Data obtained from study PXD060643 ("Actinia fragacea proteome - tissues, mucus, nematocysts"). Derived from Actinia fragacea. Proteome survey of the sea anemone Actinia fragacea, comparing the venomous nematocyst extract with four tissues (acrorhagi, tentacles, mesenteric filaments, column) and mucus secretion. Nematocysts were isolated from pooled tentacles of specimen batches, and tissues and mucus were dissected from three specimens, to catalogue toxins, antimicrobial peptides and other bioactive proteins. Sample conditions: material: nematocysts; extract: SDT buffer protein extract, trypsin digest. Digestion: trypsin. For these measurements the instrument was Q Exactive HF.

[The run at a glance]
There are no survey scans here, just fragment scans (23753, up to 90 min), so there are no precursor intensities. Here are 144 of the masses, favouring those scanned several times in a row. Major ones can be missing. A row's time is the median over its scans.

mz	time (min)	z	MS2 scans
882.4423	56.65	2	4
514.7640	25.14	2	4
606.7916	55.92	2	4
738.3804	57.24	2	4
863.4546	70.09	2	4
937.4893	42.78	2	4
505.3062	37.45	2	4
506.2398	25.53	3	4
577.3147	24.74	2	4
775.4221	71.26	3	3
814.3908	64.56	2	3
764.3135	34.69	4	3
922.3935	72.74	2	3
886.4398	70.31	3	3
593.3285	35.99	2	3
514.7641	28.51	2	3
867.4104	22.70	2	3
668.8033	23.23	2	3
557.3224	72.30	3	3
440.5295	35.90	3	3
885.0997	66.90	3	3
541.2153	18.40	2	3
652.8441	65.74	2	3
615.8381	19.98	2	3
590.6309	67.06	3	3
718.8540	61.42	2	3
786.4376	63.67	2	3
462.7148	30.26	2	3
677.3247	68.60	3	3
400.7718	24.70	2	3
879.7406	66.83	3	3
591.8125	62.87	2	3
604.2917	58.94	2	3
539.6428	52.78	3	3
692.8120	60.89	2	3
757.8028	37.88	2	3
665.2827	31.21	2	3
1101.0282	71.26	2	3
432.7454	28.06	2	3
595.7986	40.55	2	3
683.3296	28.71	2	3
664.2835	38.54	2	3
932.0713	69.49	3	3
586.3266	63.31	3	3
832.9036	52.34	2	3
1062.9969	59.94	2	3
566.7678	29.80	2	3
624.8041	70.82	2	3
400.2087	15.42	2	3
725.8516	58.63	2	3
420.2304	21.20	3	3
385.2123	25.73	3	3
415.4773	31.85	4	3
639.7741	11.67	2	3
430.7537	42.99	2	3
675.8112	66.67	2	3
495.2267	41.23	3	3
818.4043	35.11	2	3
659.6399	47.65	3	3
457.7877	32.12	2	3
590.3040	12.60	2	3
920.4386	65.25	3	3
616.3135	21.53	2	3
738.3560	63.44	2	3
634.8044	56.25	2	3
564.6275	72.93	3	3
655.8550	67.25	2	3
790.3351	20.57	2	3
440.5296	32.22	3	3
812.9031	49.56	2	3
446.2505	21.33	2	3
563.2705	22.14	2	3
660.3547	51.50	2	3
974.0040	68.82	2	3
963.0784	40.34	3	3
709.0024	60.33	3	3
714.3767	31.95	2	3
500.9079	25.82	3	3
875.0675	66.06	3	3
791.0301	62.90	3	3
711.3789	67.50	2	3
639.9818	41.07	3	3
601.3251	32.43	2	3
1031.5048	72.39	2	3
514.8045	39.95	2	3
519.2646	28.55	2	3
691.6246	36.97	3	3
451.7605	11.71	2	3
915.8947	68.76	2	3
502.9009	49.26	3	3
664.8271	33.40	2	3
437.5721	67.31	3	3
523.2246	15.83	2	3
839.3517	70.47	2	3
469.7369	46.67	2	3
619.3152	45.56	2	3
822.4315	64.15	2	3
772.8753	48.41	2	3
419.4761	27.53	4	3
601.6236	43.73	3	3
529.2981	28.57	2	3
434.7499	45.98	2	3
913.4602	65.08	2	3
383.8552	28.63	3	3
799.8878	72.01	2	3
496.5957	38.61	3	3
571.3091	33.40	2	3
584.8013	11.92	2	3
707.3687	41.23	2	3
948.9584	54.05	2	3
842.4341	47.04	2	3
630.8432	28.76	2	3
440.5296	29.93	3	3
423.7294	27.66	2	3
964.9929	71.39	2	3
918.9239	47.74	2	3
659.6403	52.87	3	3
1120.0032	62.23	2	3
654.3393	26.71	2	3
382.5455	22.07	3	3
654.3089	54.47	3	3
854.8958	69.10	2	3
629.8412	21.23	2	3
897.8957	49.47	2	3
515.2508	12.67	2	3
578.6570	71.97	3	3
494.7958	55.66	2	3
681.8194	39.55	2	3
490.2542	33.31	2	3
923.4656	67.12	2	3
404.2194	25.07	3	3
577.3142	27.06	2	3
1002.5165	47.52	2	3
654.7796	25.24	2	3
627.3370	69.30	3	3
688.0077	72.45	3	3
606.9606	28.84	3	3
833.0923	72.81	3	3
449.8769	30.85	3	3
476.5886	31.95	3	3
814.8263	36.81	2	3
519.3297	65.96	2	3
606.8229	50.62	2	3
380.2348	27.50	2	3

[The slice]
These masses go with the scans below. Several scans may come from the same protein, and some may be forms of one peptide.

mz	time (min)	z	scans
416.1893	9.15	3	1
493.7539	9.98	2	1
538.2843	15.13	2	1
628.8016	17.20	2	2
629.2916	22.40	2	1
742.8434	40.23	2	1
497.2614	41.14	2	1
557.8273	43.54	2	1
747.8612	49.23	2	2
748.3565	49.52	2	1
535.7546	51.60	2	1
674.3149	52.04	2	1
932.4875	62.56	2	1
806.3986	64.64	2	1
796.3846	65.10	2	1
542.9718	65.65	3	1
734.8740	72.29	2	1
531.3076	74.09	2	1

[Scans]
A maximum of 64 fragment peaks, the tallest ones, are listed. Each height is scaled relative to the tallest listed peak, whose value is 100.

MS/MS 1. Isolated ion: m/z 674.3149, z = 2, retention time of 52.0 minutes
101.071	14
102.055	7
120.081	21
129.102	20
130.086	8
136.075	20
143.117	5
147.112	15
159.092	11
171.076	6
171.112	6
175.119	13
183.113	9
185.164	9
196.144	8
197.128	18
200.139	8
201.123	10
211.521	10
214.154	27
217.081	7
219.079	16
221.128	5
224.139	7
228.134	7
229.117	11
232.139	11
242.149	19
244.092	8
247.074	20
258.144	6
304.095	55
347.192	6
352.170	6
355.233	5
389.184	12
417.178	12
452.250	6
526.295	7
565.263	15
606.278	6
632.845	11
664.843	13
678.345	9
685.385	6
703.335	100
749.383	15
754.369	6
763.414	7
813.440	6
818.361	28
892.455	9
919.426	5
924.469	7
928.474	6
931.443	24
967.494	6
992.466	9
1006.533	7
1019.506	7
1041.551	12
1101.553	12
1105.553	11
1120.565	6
Potential peptides:
1) DMGLLDPATSDGR (confidence 99%)
Interpreted peaks: y1 at 175.119, a2 at 219.079, y2 at 232.139, b2 at 247.074, b3 at 304.095, y7^2 at 352.170, a4 at 389.184, b4 at 417.178, y6 at 606.278, y7 at 703.335, y8 at 818.361, y9 at 931.443, y11 at 1101.553

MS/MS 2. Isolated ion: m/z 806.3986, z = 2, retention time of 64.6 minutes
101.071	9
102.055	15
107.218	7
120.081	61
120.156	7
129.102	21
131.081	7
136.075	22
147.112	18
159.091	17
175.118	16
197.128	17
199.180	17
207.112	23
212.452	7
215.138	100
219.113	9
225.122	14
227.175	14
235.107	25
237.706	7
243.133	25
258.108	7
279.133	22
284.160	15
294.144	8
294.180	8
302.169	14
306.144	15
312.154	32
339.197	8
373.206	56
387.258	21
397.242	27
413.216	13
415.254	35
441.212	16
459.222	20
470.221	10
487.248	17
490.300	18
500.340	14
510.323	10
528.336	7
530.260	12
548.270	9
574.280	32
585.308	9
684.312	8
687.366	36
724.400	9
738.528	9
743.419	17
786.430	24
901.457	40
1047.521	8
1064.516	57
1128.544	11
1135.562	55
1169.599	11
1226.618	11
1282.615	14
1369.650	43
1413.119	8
Potential peptides:
1) EISFAYDVLSNPEK (confidence 99%)
Interpreted peaks: a1 at 102.055, imm(F) at 120.081, y1-18 at 129.102, imm(Y) at 136.075, y1 at 147.112, SF-28 internal at 207.112, a2 at 215.138, FA internal at 219.113, b2-18 at 225.122, SF internal at 235.107, b2 at 243.133, a3 at 302.169, SFA internal at 306.144, b3-18 at 312.154, y3 at 373.206, b4-18 at 459.222, y4-17 at 470.221, y4 at 487.248, b5-18 at 530.260, b5 at 548.270, y5 at 574.280, y6 at 687.366, y7 at 786.430, y8 at 901.457, y9 at 1064.516, y10 at 1135.562, y11 at 1282.615, y12 at 1369.650

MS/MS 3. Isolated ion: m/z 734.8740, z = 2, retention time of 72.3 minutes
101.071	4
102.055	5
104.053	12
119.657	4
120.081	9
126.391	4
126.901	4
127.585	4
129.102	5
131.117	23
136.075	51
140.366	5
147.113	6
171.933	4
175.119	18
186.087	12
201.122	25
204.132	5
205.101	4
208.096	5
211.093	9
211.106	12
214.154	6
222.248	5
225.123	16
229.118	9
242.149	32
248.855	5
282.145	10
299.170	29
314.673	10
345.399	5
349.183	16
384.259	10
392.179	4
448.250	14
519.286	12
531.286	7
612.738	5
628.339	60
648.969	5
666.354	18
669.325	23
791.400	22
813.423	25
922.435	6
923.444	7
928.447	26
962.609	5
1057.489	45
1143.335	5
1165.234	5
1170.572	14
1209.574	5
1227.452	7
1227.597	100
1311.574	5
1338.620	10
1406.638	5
Potential peptides:
1) IQGLEDFFAVSSR (confidence 99%)
Interpreted peaks: imm(Q) at 101.071, imm(E) at 102.055, imm(F) at 120.081, y1 at 175.119, QG internal at 186.087, a2 at 214.154, b2-17 at 225.123, b2 at 242.149, b3-17 at 282.145, b3 at 299.170, y3 at 349.183, y4 at 448.250, y5 at 519.286, y6 at 666.354, y12-18^2 at 669.325, y7 at 813.423, y8 at 928.447, y9 at 1057.489, y10 at 1170.572, y11 at 1227.597, y12-17 at 1338.620
Further peaks fit a co-eluting peptide: DLYANTVLSGGSTMYPGIADR/3 at m/z 734.36, with b2 at 229.118, b3 at 392.179, y5 at 531.286, y6 at 628.339, y7 at 791.400, y8 at 922.435

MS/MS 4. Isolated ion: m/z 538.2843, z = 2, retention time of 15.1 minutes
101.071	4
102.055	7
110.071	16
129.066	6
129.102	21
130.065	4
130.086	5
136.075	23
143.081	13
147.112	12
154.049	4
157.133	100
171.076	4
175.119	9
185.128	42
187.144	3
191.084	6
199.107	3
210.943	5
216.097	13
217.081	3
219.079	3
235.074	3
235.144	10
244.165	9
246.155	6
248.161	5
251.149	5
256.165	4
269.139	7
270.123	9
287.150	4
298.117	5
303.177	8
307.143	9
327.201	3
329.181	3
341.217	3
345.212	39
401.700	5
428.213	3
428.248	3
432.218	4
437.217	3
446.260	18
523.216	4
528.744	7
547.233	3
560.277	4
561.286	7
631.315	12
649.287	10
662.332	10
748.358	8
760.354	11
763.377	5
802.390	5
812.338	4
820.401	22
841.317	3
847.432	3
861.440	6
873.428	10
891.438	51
Potential peptides:
1) AIAGTTDTPTK (confidence 99%)
Interpreted peaks: AG-28 internal at 101.071, AG internal at 129.066, y1-18 at 129.102, y1-17 at 130.086, y1 at 147.112, a2 at 157.133, b2 at 185.128, TP internal at 199.107, TD internal at 217.081, y2 at 248.161, b3 at 256.165, y3-18 at 327.201, y3 at 345.212, y8-18^2 at 401.700, y4-18 at 428.248, y9-18^2 at 437.217, y4 at 446.260, y5 at 561.286, y6 at 662.332, y7 at 763.377, y8-18 at 802.390, y8 at 820.401, y9-18 at 873.428, y9 at 891.438

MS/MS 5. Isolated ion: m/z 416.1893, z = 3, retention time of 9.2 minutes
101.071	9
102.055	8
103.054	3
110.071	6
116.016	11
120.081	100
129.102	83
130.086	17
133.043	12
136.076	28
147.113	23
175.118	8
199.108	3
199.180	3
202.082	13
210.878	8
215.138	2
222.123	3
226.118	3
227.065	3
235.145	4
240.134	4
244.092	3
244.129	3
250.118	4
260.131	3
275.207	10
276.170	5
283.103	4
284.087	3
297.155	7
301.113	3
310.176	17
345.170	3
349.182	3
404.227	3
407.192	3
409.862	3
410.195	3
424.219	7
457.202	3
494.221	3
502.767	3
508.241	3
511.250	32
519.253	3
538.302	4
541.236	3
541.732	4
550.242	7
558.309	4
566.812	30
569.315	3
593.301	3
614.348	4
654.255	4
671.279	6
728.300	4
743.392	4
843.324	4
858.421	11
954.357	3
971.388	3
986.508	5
Potential peptides:
1) FKQDGC[Carbamidomethyl]SNYK (confidence 99%)
Interpreted peaks: imm(Q) at 101.071, imm(F) at 120.081, y1-18 at 129.102, y1-17 at 130.086, imm(C(cam)) at 133.043, imm(Y) at 136.076, y1 at 147.113, SN internal at 202.082, QD internal at 244.092, b4^2 at 260.131, b2 at 276.170, QDG internal at 301.113, y2 at 310.176, b3 at 404.227, y3-17 at 407.192, y3 at 424.219, y4-17 at 494.221, y4 at 511.250, b4 at 519.253, y9-18^2 at 541.236, y9^2 at 550.242, y5-17 at 654.255, y5 at 671.279, y6 at 728.300, y7 at 843.324, y8-17 at 954.357, y8 at 971.388

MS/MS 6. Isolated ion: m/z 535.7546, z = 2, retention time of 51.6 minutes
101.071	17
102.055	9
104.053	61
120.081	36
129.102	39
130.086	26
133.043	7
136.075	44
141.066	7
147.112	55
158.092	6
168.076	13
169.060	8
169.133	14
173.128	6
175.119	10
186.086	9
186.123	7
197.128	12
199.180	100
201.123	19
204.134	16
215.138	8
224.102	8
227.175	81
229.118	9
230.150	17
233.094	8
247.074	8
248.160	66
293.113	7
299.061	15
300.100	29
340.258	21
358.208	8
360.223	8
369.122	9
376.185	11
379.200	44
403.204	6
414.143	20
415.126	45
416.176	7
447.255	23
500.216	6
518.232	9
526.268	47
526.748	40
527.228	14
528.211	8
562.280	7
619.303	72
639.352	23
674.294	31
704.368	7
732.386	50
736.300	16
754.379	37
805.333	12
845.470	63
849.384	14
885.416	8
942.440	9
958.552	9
Potential peptides:
1) QGMDLFMTK (confidence 99%)
Interpreted peaks: a1 at 101.071, imm(M) at 104.053, imm(F) at 120.081, y1-18 at 129.102, y1-17 at 130.086, y1 at 147.112, a2 at 158.092, b2-18 at 168.076, b2-17 at 169.060, b2 at 186.086, DL-28 internal at 201.123, DL internal at 229.118, y2-18 at 230.150, MT internal at 233.094, MD internal at 247.074, y2 at 248.160, b3-17 at 300.100, DLF internal at 376.185, y3 at 379.200, b4-18 at 414.143, b4-17 at 415.126, y4 at 526.268, prec-18^2 at 526.748, b5-18 at 527.228, b5-17 at 528.211, y5 at 639.352, b6-18 at 674.294, y6 at 754.379, b7-18 at 805.333, y7 at 885.416, y8 at 942.440

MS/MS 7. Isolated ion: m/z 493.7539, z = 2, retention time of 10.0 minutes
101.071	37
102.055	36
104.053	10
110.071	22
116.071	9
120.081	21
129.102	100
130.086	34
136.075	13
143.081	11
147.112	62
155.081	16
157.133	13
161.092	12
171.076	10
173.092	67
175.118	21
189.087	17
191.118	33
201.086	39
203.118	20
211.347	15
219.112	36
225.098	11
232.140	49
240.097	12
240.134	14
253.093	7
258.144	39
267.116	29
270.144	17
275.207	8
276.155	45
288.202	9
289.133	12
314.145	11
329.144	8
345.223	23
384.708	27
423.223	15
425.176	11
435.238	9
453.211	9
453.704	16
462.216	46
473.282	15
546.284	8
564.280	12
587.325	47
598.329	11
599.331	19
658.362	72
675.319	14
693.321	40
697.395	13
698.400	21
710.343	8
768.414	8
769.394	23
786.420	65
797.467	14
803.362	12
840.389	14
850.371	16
Potential peptides:
1) AEQANQIGR (confidence 99%)
Interpreted peaks: imm(Q) at 101.071, imm(E) at 102.055, a2 at 173.092, y1 at 175.118, b2 at 201.086, y2 at 232.140, QAN internal at 314.145, b3 at 329.144, y3 at 345.223, y4 at 473.282, y5 at 587.325, y6 at 658.362, y7-17 at 769.394, y7 at 786.420

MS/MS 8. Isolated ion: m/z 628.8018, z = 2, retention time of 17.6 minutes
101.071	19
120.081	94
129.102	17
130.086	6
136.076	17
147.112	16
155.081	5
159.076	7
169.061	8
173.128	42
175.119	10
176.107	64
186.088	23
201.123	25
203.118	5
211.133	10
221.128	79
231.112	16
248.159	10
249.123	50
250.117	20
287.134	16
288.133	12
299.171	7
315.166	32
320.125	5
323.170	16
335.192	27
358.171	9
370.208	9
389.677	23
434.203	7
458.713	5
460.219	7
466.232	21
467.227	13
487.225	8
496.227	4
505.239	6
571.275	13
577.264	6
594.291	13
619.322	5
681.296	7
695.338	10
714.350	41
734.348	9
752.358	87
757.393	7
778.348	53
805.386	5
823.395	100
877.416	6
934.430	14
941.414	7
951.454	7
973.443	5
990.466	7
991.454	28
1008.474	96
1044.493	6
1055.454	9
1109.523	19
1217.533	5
Potential peptides:
1) FTGQAGTQMSTK (confidence 99%)
Interpreted peaks: imm(Q) at 101.071, imm(F) at 120.081, y1-18 at 129.102, y1-17 at 130.086, y1 at 147.112, TG internal at 159.076, GQ internal at 186.088, a2 at 221.128, b2-18 at 231.112, y2 at 248.159, b2 at 249.123, TGQ internal at 287.134, b3-18 at 288.133, MST internal at 320.125, y3 at 335.192, TGQA internal at 358.171, b4 at 434.203, y4 at 466.232, y9-18^2 at 467.227, b5-18 at 487.225, y10-17^2 at 496.227, b5 at 505.239, y5-17 at 577.264, y5 at 594.291, y6 at 695.338, y7-18 at 734.348, y7 at 752.358, y8-18 at 805.386, y8 at 823.395, y9-17 at 934.430, y9 at 951.454, y10-18 at 990.466, y10-17 at 991.454, y10 at 1008.474, y11 at 1109.523

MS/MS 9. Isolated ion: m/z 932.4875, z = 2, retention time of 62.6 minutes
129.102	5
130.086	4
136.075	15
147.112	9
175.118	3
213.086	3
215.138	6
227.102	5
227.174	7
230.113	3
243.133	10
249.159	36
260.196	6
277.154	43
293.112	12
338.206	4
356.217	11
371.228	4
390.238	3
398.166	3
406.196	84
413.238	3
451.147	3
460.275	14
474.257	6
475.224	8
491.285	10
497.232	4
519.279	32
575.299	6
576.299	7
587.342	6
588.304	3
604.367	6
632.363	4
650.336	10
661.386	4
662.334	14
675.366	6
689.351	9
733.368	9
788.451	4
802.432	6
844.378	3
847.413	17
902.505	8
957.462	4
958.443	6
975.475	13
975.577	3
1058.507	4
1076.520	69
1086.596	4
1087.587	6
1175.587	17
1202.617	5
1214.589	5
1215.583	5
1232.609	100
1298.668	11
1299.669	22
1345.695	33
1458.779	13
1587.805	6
Potential peptides:
1) LYELLGVTQNASDAEIK (confidence 99%)
Interpreted peaks: y1-18 at 129.102, y1-17 at 130.086, imm(Y) at 136.075, y1 at 147.112, EL-28 internal at 215.138, LL internal at 227.174, TQ internal at 230.113, EL internal at 243.133, a2 at 249.159, y2 at 260.196, b2 at 277.154, YE internal at 293.112, ELL-18 internal at 338.206, ELL internal at 356.217, y3-18 at 371.228, b3 at 406.196, ELLG internal at 413.238, y4 at 460.275, a4 at 491.285, b4 at 519.279, y5 at 575.299, a5 at 604.367, b5 at 632.363, y6 at 662.334, y7 at 733.368, b7 at 788.451, y8 at 847.413, y9-18 at 957.462, y9-17 at 958.443, y9 at 975.475, y10-18 at 1058.507, y10 at 1076.520, y11 at 1175.587, y12-18 at 1214.589, y12-17 at 1215.583, y12 at 1232.609, y13 at 1345.695, y14 at 1458.779, y15 at 1587.805

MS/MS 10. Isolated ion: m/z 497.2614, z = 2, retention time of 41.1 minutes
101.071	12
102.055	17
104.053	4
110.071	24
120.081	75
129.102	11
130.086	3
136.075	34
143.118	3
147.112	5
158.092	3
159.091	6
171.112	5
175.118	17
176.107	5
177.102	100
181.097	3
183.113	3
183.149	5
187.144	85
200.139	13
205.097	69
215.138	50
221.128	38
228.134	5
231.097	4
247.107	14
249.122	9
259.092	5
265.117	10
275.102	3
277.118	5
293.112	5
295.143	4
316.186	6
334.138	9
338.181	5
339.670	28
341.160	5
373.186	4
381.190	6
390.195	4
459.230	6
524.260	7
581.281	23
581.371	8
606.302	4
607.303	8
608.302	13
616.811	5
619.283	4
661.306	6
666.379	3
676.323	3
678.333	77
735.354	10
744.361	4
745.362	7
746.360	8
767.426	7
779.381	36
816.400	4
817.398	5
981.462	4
Potential peptides:
1) TLTPGWYR (confidence 99%)
Interpreted peaks: imm(Y) at 136.075, y1-17 at 158.092, imm(W) at 159.091, y1 at 175.118, a2 at 187.144, b2 at 215.138, b3 at 316.186, y2 at 338.181, y5^2 at 339.670, PGW internal at 341.160, y6-18^2 at 381.190, y6^2 at 390.195, y3 at 524.260, y4 at 581.281, y5-17 at 661.306, y5 at 678.333, y6 at 779.381

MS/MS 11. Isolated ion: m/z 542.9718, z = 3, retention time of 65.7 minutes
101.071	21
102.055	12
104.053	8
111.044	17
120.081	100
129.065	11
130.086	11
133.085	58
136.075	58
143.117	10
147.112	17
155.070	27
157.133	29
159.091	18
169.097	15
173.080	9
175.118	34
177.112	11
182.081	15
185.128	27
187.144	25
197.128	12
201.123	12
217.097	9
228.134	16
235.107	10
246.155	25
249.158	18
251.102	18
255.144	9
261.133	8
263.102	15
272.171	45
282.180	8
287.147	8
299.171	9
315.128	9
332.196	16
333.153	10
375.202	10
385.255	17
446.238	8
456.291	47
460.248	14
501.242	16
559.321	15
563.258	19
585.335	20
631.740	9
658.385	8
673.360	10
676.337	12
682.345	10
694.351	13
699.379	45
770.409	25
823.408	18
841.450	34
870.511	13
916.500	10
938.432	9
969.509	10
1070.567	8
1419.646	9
Potential peptides:
1) LAFLNVQAANEAIPR (confidence 99%)
Interpreted peaks: imm(Q) at 101.071, imm(E) at 102.055, imm(F) at 120.081, a2 at 157.133, y1 at 175.118, b2 at 185.128, LN internal at 228.134, y2-17 at 255.144, y2 at 272.171, AIP internal at 282.180, VQA internal at 299.171, ANE internal at 315.128, b3 at 332.196, FLN internal at 375.202, y3 at 385.255, AFLN internal at 446.238, y4 at 456.291, b5 at 559.321, y5 at 585.335, b6 at 658.385, y6-17 at 682.345, y6 at 699.379, y7 at 770.409, y8 at 841.450, y9 at 969.509

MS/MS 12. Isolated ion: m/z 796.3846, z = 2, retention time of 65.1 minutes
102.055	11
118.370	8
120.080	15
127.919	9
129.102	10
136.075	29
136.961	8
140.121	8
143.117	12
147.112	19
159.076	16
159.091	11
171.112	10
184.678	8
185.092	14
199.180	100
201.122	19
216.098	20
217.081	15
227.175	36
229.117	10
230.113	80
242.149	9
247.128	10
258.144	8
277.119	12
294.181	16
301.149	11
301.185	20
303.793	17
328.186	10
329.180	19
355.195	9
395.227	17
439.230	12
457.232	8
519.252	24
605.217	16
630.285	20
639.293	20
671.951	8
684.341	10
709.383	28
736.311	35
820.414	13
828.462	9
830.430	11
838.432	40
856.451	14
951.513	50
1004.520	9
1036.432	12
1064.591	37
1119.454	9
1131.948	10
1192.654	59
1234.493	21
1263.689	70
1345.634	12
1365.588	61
Potential peptides:
1) LLSELYHPNDYDL (confidence 55%)
Interpreted peaks: imm(E) at 102.055, imm(Y) at 136.075, a2 at 199.180, b2 at 227.175, y2-18 at 229.117, y2 at 247.128, PNDYD internal at 605.217, y6 at 736.311, a7 at 828.462, b7 at 856.451, y8 at 1036.432, b11 at 1345.634, y11 at 1365.588

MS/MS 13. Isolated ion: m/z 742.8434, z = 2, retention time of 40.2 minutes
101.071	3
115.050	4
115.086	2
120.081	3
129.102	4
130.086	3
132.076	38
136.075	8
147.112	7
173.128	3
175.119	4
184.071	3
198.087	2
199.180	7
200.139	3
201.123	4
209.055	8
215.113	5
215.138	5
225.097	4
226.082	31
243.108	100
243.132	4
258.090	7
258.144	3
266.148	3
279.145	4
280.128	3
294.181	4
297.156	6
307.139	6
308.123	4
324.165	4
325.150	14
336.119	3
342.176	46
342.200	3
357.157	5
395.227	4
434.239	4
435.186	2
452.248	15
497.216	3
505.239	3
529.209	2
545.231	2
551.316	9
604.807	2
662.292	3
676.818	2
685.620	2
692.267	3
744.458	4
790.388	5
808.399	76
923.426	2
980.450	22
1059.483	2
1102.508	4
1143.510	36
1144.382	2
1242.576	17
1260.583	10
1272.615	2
Potential peptides:
1) NQVYGDPC[Carbamidomethyl]VGTFK (confidence 99%)
Interpreted peaks: imm(Q) at 101.071, imm(F) at 120.081, y1-18 at 129.102, y1-17 at 130.086, imm(Y) at 136.075, y1 at 147.112, a2 at 215.113, b2-18 at 225.097, b2-17 at 226.082, b2 at 243.108, PC[Carbamidomethyl] internal at 258.090, VGT internal at 258.144, y2 at 294.181, b3-18 at 324.165, b3-17 at 325.150, YGD internal at 336.119, b3 at 342.176, PC[Carbamidomethyl]V internal at 357.157, y3 at 395.227, y4-18 at 434.239, VYGD internal at 435.186, y4 at 452.248, b4 at 505.239, b5-17 at 545.231, y5 at 551.316, PC[Carbamidomethyl]VGTF internal at 662.292, y12-18^2 at 676.818, y7-18 at 790.388, y7 at 808.399, y8 at 923.426, y9 at 980.450, y10 at 1143.510, y11 at 1242.576

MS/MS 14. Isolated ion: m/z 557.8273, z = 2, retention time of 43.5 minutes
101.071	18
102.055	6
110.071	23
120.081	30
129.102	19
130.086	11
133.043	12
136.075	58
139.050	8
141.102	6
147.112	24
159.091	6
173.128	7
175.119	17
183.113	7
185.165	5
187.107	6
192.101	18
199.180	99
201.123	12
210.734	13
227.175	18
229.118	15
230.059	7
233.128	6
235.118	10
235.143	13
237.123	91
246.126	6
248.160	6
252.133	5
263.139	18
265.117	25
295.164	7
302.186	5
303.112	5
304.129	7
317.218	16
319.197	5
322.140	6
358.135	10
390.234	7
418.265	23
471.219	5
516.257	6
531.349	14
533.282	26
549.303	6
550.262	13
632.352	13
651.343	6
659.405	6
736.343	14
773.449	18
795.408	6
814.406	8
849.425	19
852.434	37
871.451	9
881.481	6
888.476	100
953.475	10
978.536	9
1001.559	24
Potential peptides:
1) LLDNQLTGIK (confidence 99%)
Interpreted peaks: imm(Q) at 101.071, y1-18 at 129.102, y1-17 at 130.086, y1 at 147.112, a2 at 199.180, b2 at 227.175, y3 at 317.218, DNQ internal at 358.135, y4 at 418.265, LDNQ internal at 471.219, y5 at 531.349, y6 at 659.405, y7 at 773.449, y8-17 at 871.451, y8 at 888.476, y9 at 1001.559

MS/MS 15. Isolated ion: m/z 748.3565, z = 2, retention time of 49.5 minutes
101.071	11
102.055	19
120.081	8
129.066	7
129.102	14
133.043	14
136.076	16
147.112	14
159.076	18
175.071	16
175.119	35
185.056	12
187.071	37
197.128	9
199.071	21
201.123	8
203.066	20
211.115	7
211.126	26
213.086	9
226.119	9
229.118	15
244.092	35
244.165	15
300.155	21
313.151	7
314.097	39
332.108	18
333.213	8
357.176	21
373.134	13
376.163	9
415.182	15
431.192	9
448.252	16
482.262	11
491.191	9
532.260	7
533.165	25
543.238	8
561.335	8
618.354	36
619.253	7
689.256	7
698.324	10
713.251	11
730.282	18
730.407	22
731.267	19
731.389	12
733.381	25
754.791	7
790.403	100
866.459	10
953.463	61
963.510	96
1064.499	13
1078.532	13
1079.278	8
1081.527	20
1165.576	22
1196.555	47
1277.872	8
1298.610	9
Potential peptides:
1) DALDQYGN[Deamidated]GLSSVR (confidence 99%)
Interpreted peaks: imm(Q) at 101.071, imm(Y) at 136.076, a2 at 159.076, y1 at 175.119, b2 at 187.071, b3 at 300.155, LDQ internal at 357.176, b4 at 415.182, y4 at 448.252, y10-18^2 at 532.260, b5 at 543.238, y5 at 561.335, y6 at 618.354, y7 at 733.381, y8 at 790.403, y9 at 953.463, y10-17 at 1064.499, y10 at 1081.527, y11 at 1196.555

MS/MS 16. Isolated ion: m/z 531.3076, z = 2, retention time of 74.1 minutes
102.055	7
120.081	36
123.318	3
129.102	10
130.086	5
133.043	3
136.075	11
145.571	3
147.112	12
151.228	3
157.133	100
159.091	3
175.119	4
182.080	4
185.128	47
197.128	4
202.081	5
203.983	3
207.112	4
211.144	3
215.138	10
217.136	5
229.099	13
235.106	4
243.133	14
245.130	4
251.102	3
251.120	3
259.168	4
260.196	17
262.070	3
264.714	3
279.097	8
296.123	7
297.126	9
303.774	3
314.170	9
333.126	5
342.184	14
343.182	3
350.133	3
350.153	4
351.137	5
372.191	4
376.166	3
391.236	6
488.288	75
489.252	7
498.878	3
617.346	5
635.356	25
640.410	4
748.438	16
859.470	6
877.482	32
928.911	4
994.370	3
Potential peptides:
1) ALELFPMLK (confidence 99%)
Interpreted peaks: imm(E) at 102.055, imm(F) at 120.081, y1-18 at 129.102, y1-17 at 130.086, y1 at 147.112, a2 at 157.133, b2 at 185.128, LE-28 internal at 215.138, PM internal at 229.099, LE internal at 243.133, FP internal at 245.130, y2 at 260.196, b3 at 314.170, PML internal at 342.184, FPM internal at 376.166, y3 at 391.236, y4 at 488.288, LFPM internal at 489.252, y5 at 635.356, y6 at 748.438, y7-18 at 859.470, y7 at 877.482

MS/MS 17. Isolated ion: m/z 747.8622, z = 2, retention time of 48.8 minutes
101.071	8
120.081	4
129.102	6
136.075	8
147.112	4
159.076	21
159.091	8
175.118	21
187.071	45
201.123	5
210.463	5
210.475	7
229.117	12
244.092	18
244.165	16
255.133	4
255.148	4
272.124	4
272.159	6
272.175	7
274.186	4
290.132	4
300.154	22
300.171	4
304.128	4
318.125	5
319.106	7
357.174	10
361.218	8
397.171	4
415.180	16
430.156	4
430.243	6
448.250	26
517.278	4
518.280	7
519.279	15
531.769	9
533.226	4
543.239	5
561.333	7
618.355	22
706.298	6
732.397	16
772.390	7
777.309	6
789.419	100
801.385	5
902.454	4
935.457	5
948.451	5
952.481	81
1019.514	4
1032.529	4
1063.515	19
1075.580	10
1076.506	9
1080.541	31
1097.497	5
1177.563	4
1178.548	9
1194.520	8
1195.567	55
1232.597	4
Relative to scan 15, the neutral mass is about 0.99 Da lighter. Shared peaks include that scan's b2, b3, b4, b5, y1, y4, y5 and y6. Moved by the same mass: that scan's y7 to 732.397, y8 to 789.419, y9 to 952.481, y10 to 1080.541, y11 to 1195.567.
Potential peptides:
1) DALDQYGNGLSSVR (confidence 99%)
Interpreted peaks: imm(Q) at 101.071, imm(Y) at 136.075, a2 at 159.076, y1 at 175.118, b2 at 187.071, LS internal at 201.123, LD internal at 229.117, DQ internal at 244.092, a3 at 272.159, y2 at 274.186, b3 at 300.154, LDQ internal at 357.174, y3 at 361.218, b4-18 at 397.171, b4 at 415.180, y4-18 at 430.243, y4 at 448.250, y10-18^2 at 531.769, b5 at 543.239, y5 at 561.333, y6 at 618.355, b6 at 706.298, y7 at 732.397, y8-17 at 772.390, y8 at 789.419, y9-17 at 935.457, y9 at 952.481, y10-17 at 1063.515, y10 at 1080.541, y11-18 at 1177.563, y11-17 at 1178.548, y11 at 1195.567

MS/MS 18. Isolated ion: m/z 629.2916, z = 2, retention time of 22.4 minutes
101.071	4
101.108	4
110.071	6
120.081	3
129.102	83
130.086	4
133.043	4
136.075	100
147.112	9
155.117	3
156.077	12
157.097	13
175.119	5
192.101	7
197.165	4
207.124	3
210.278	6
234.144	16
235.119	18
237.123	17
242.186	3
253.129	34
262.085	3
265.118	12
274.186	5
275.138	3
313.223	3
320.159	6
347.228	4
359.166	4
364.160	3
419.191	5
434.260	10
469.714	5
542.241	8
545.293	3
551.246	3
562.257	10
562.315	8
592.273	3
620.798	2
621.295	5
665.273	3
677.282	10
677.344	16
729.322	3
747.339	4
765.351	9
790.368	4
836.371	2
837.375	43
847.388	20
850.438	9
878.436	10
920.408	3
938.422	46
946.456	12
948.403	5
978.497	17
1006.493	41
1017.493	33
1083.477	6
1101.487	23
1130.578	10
Potential peptides:
1) GVYTC[Carbamidomethyl]DQSLSK (confidence 99%)
Interpreted peaks: imm(Q) at 101.071, imm(K) at 101.108, a2 at 129.102, y1-17 at 130.086, imm(C(cam)) at 133.043, imm(Y) at 136.075, y1 at 147.112, b2 at 157.097, y2 at 234.144, YT-28 internal at 237.123, TC[Carbamidomethyl] internal at 262.085, YT internal at 265.118, b3 at 320.159, y3 at 347.228, y7^2 at 419.191, y4 at 434.260, y8^2 at 469.714, y9-18^2 at 542.241, y5-17 at 545.293, y9^2 at 551.246, y5 at 562.315, y10-17^2 at 592.273, y6 at 677.344, y7 at 837.375, y8-18 at 920.408, y8 at 938.422, y9-18 at 1083.477, y9 at 1101.487
Further peaks fit a co-eluting peptide: KIAVGIDNESGR/2 at m/z 629.84, with y1 at 175.119, b2 at 242.186, b3 at 313.223, y5 at 562.257, y6 at 677.282, y7 at 790.368, y8 at 847.388, y9 at 946.456, y10 at 1017.493, y11 at 1130.578

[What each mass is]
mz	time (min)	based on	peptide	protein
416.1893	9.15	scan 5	FKQDGC[Carbamidomethyl]SNYK	Uncharacterized protein LOC116303469 (A0A6P8IRK1)
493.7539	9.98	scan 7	AEQANQIGR	Glycerol-3-phosphate dehydrogenase (A0A6P8IZ12)
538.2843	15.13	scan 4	AIAGTTDTPTK	Glycerol-3-phosphate dehydrogenase (A0A6P8IZ12)
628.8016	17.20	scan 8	FTGQAGTQMSTK	Uncharacterized protein LOC116303469 (A0A6P8IRK1)
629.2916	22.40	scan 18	GVYTC[Carbamidomethyl]DQSLSK	Uncharacterized protein LOC116303469 (A0A6P8IRK1)
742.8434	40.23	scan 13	NQVYGDPC[Carbamidomethyl]VGTFK	Uncharacterized protein LOC116303469 (A0A6P8IRK1)
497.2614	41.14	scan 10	TLTPGWYR	Uncharacterized protein LOC116303469 (A0A6P8IRK1)
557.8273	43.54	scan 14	LLDNQLTGIK	2-amino-3-ketobutyrate coenzyme A ligase, mitochondrial (A0A6P8J2K4)
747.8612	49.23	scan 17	DALDQYGNGLSSVR	2-amino-3-ketobutyrate coenzyme A ligase, mitochondrial (A0A6P8J2K4)
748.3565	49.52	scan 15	DALDQYGN[Deamidated]GLSSVR	2-amino-3-ketobutyrate coenzyme A ligase, mitochondrial (A0A6P8J2K4)
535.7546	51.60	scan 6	QGMDLFMTK	DnaJ homolog subfamily A member 2-like (A0A6P8IJI2)
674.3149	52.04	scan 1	DMGLLDPATSDGR	Glycerol-3-phosphate dehydrogenase (A0A6P8IZ12)
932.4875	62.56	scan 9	LYELLGVTQNASDAEIK	DnaJ homolog subfamily A member 2-like (A0A6P8IJI2)
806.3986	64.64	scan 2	EISFAYDVLSNPEK	DnaJ homolog subfamily A member 2-like (A0A6P8IJI2)
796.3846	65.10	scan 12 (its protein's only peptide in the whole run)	LLSELYHPNDYDL (uncertain)	Translation initiation factor eIF2B subunit beta (A0A6P8IIE8), if the peptide is right (rests on one peptide)
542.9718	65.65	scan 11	LAFLNVQAANEAIPR	Glycerol-3-phosphate dehydrogenase (A0A6P8IZ12)
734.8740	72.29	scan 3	IQGLEDFFAVSSR	DENN domain-containing protein 3-like isoform X1 (A0A6P8HFH6)
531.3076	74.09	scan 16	ALELFPMLK	Glycerol-3-phosphate dehydrogenase (A0A6P8IZ12)

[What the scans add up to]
- Scans 1, 4, 7, 11 and 16: 5 peptides of Glycerol-3-phosphate dehydrogenase (LOC116306484, A0A6P8IZ12, Actinia tenebrosa). These scans cover residues 39-47, 198-206, 328-340, 351-361 and 560-574 of its 725 residues.
- Scans 2, 6 and 9: 3 peptides of DnaJ homolog subfamily A member 2-like (LOC116301870, A0A6P8IJI2, Actinia tenebrosa). These scans cover residues 6-22, 46-59 and 261-269 of its 408 residues.
- Scans 5, 8, 10, 13 and 18: 5 peptides of Uncharacterized protein LOC116303469 (LOC116303469, A0A6P8IRK1, Actinia tenebrosa). These scans cover residues 195-204, 219-229, 407-426 and 602-614 of its 629 residues.
- Scans 14, 15 and 17: 2 peptides of 2-amino-3-ketobutyrate coenzyme A ligase, mitochondrial (LOC116306389, A0A6P8J2K4, Actinia tenebrosa). These scans cover residues 33-42 and 93-106 of its 424 residues.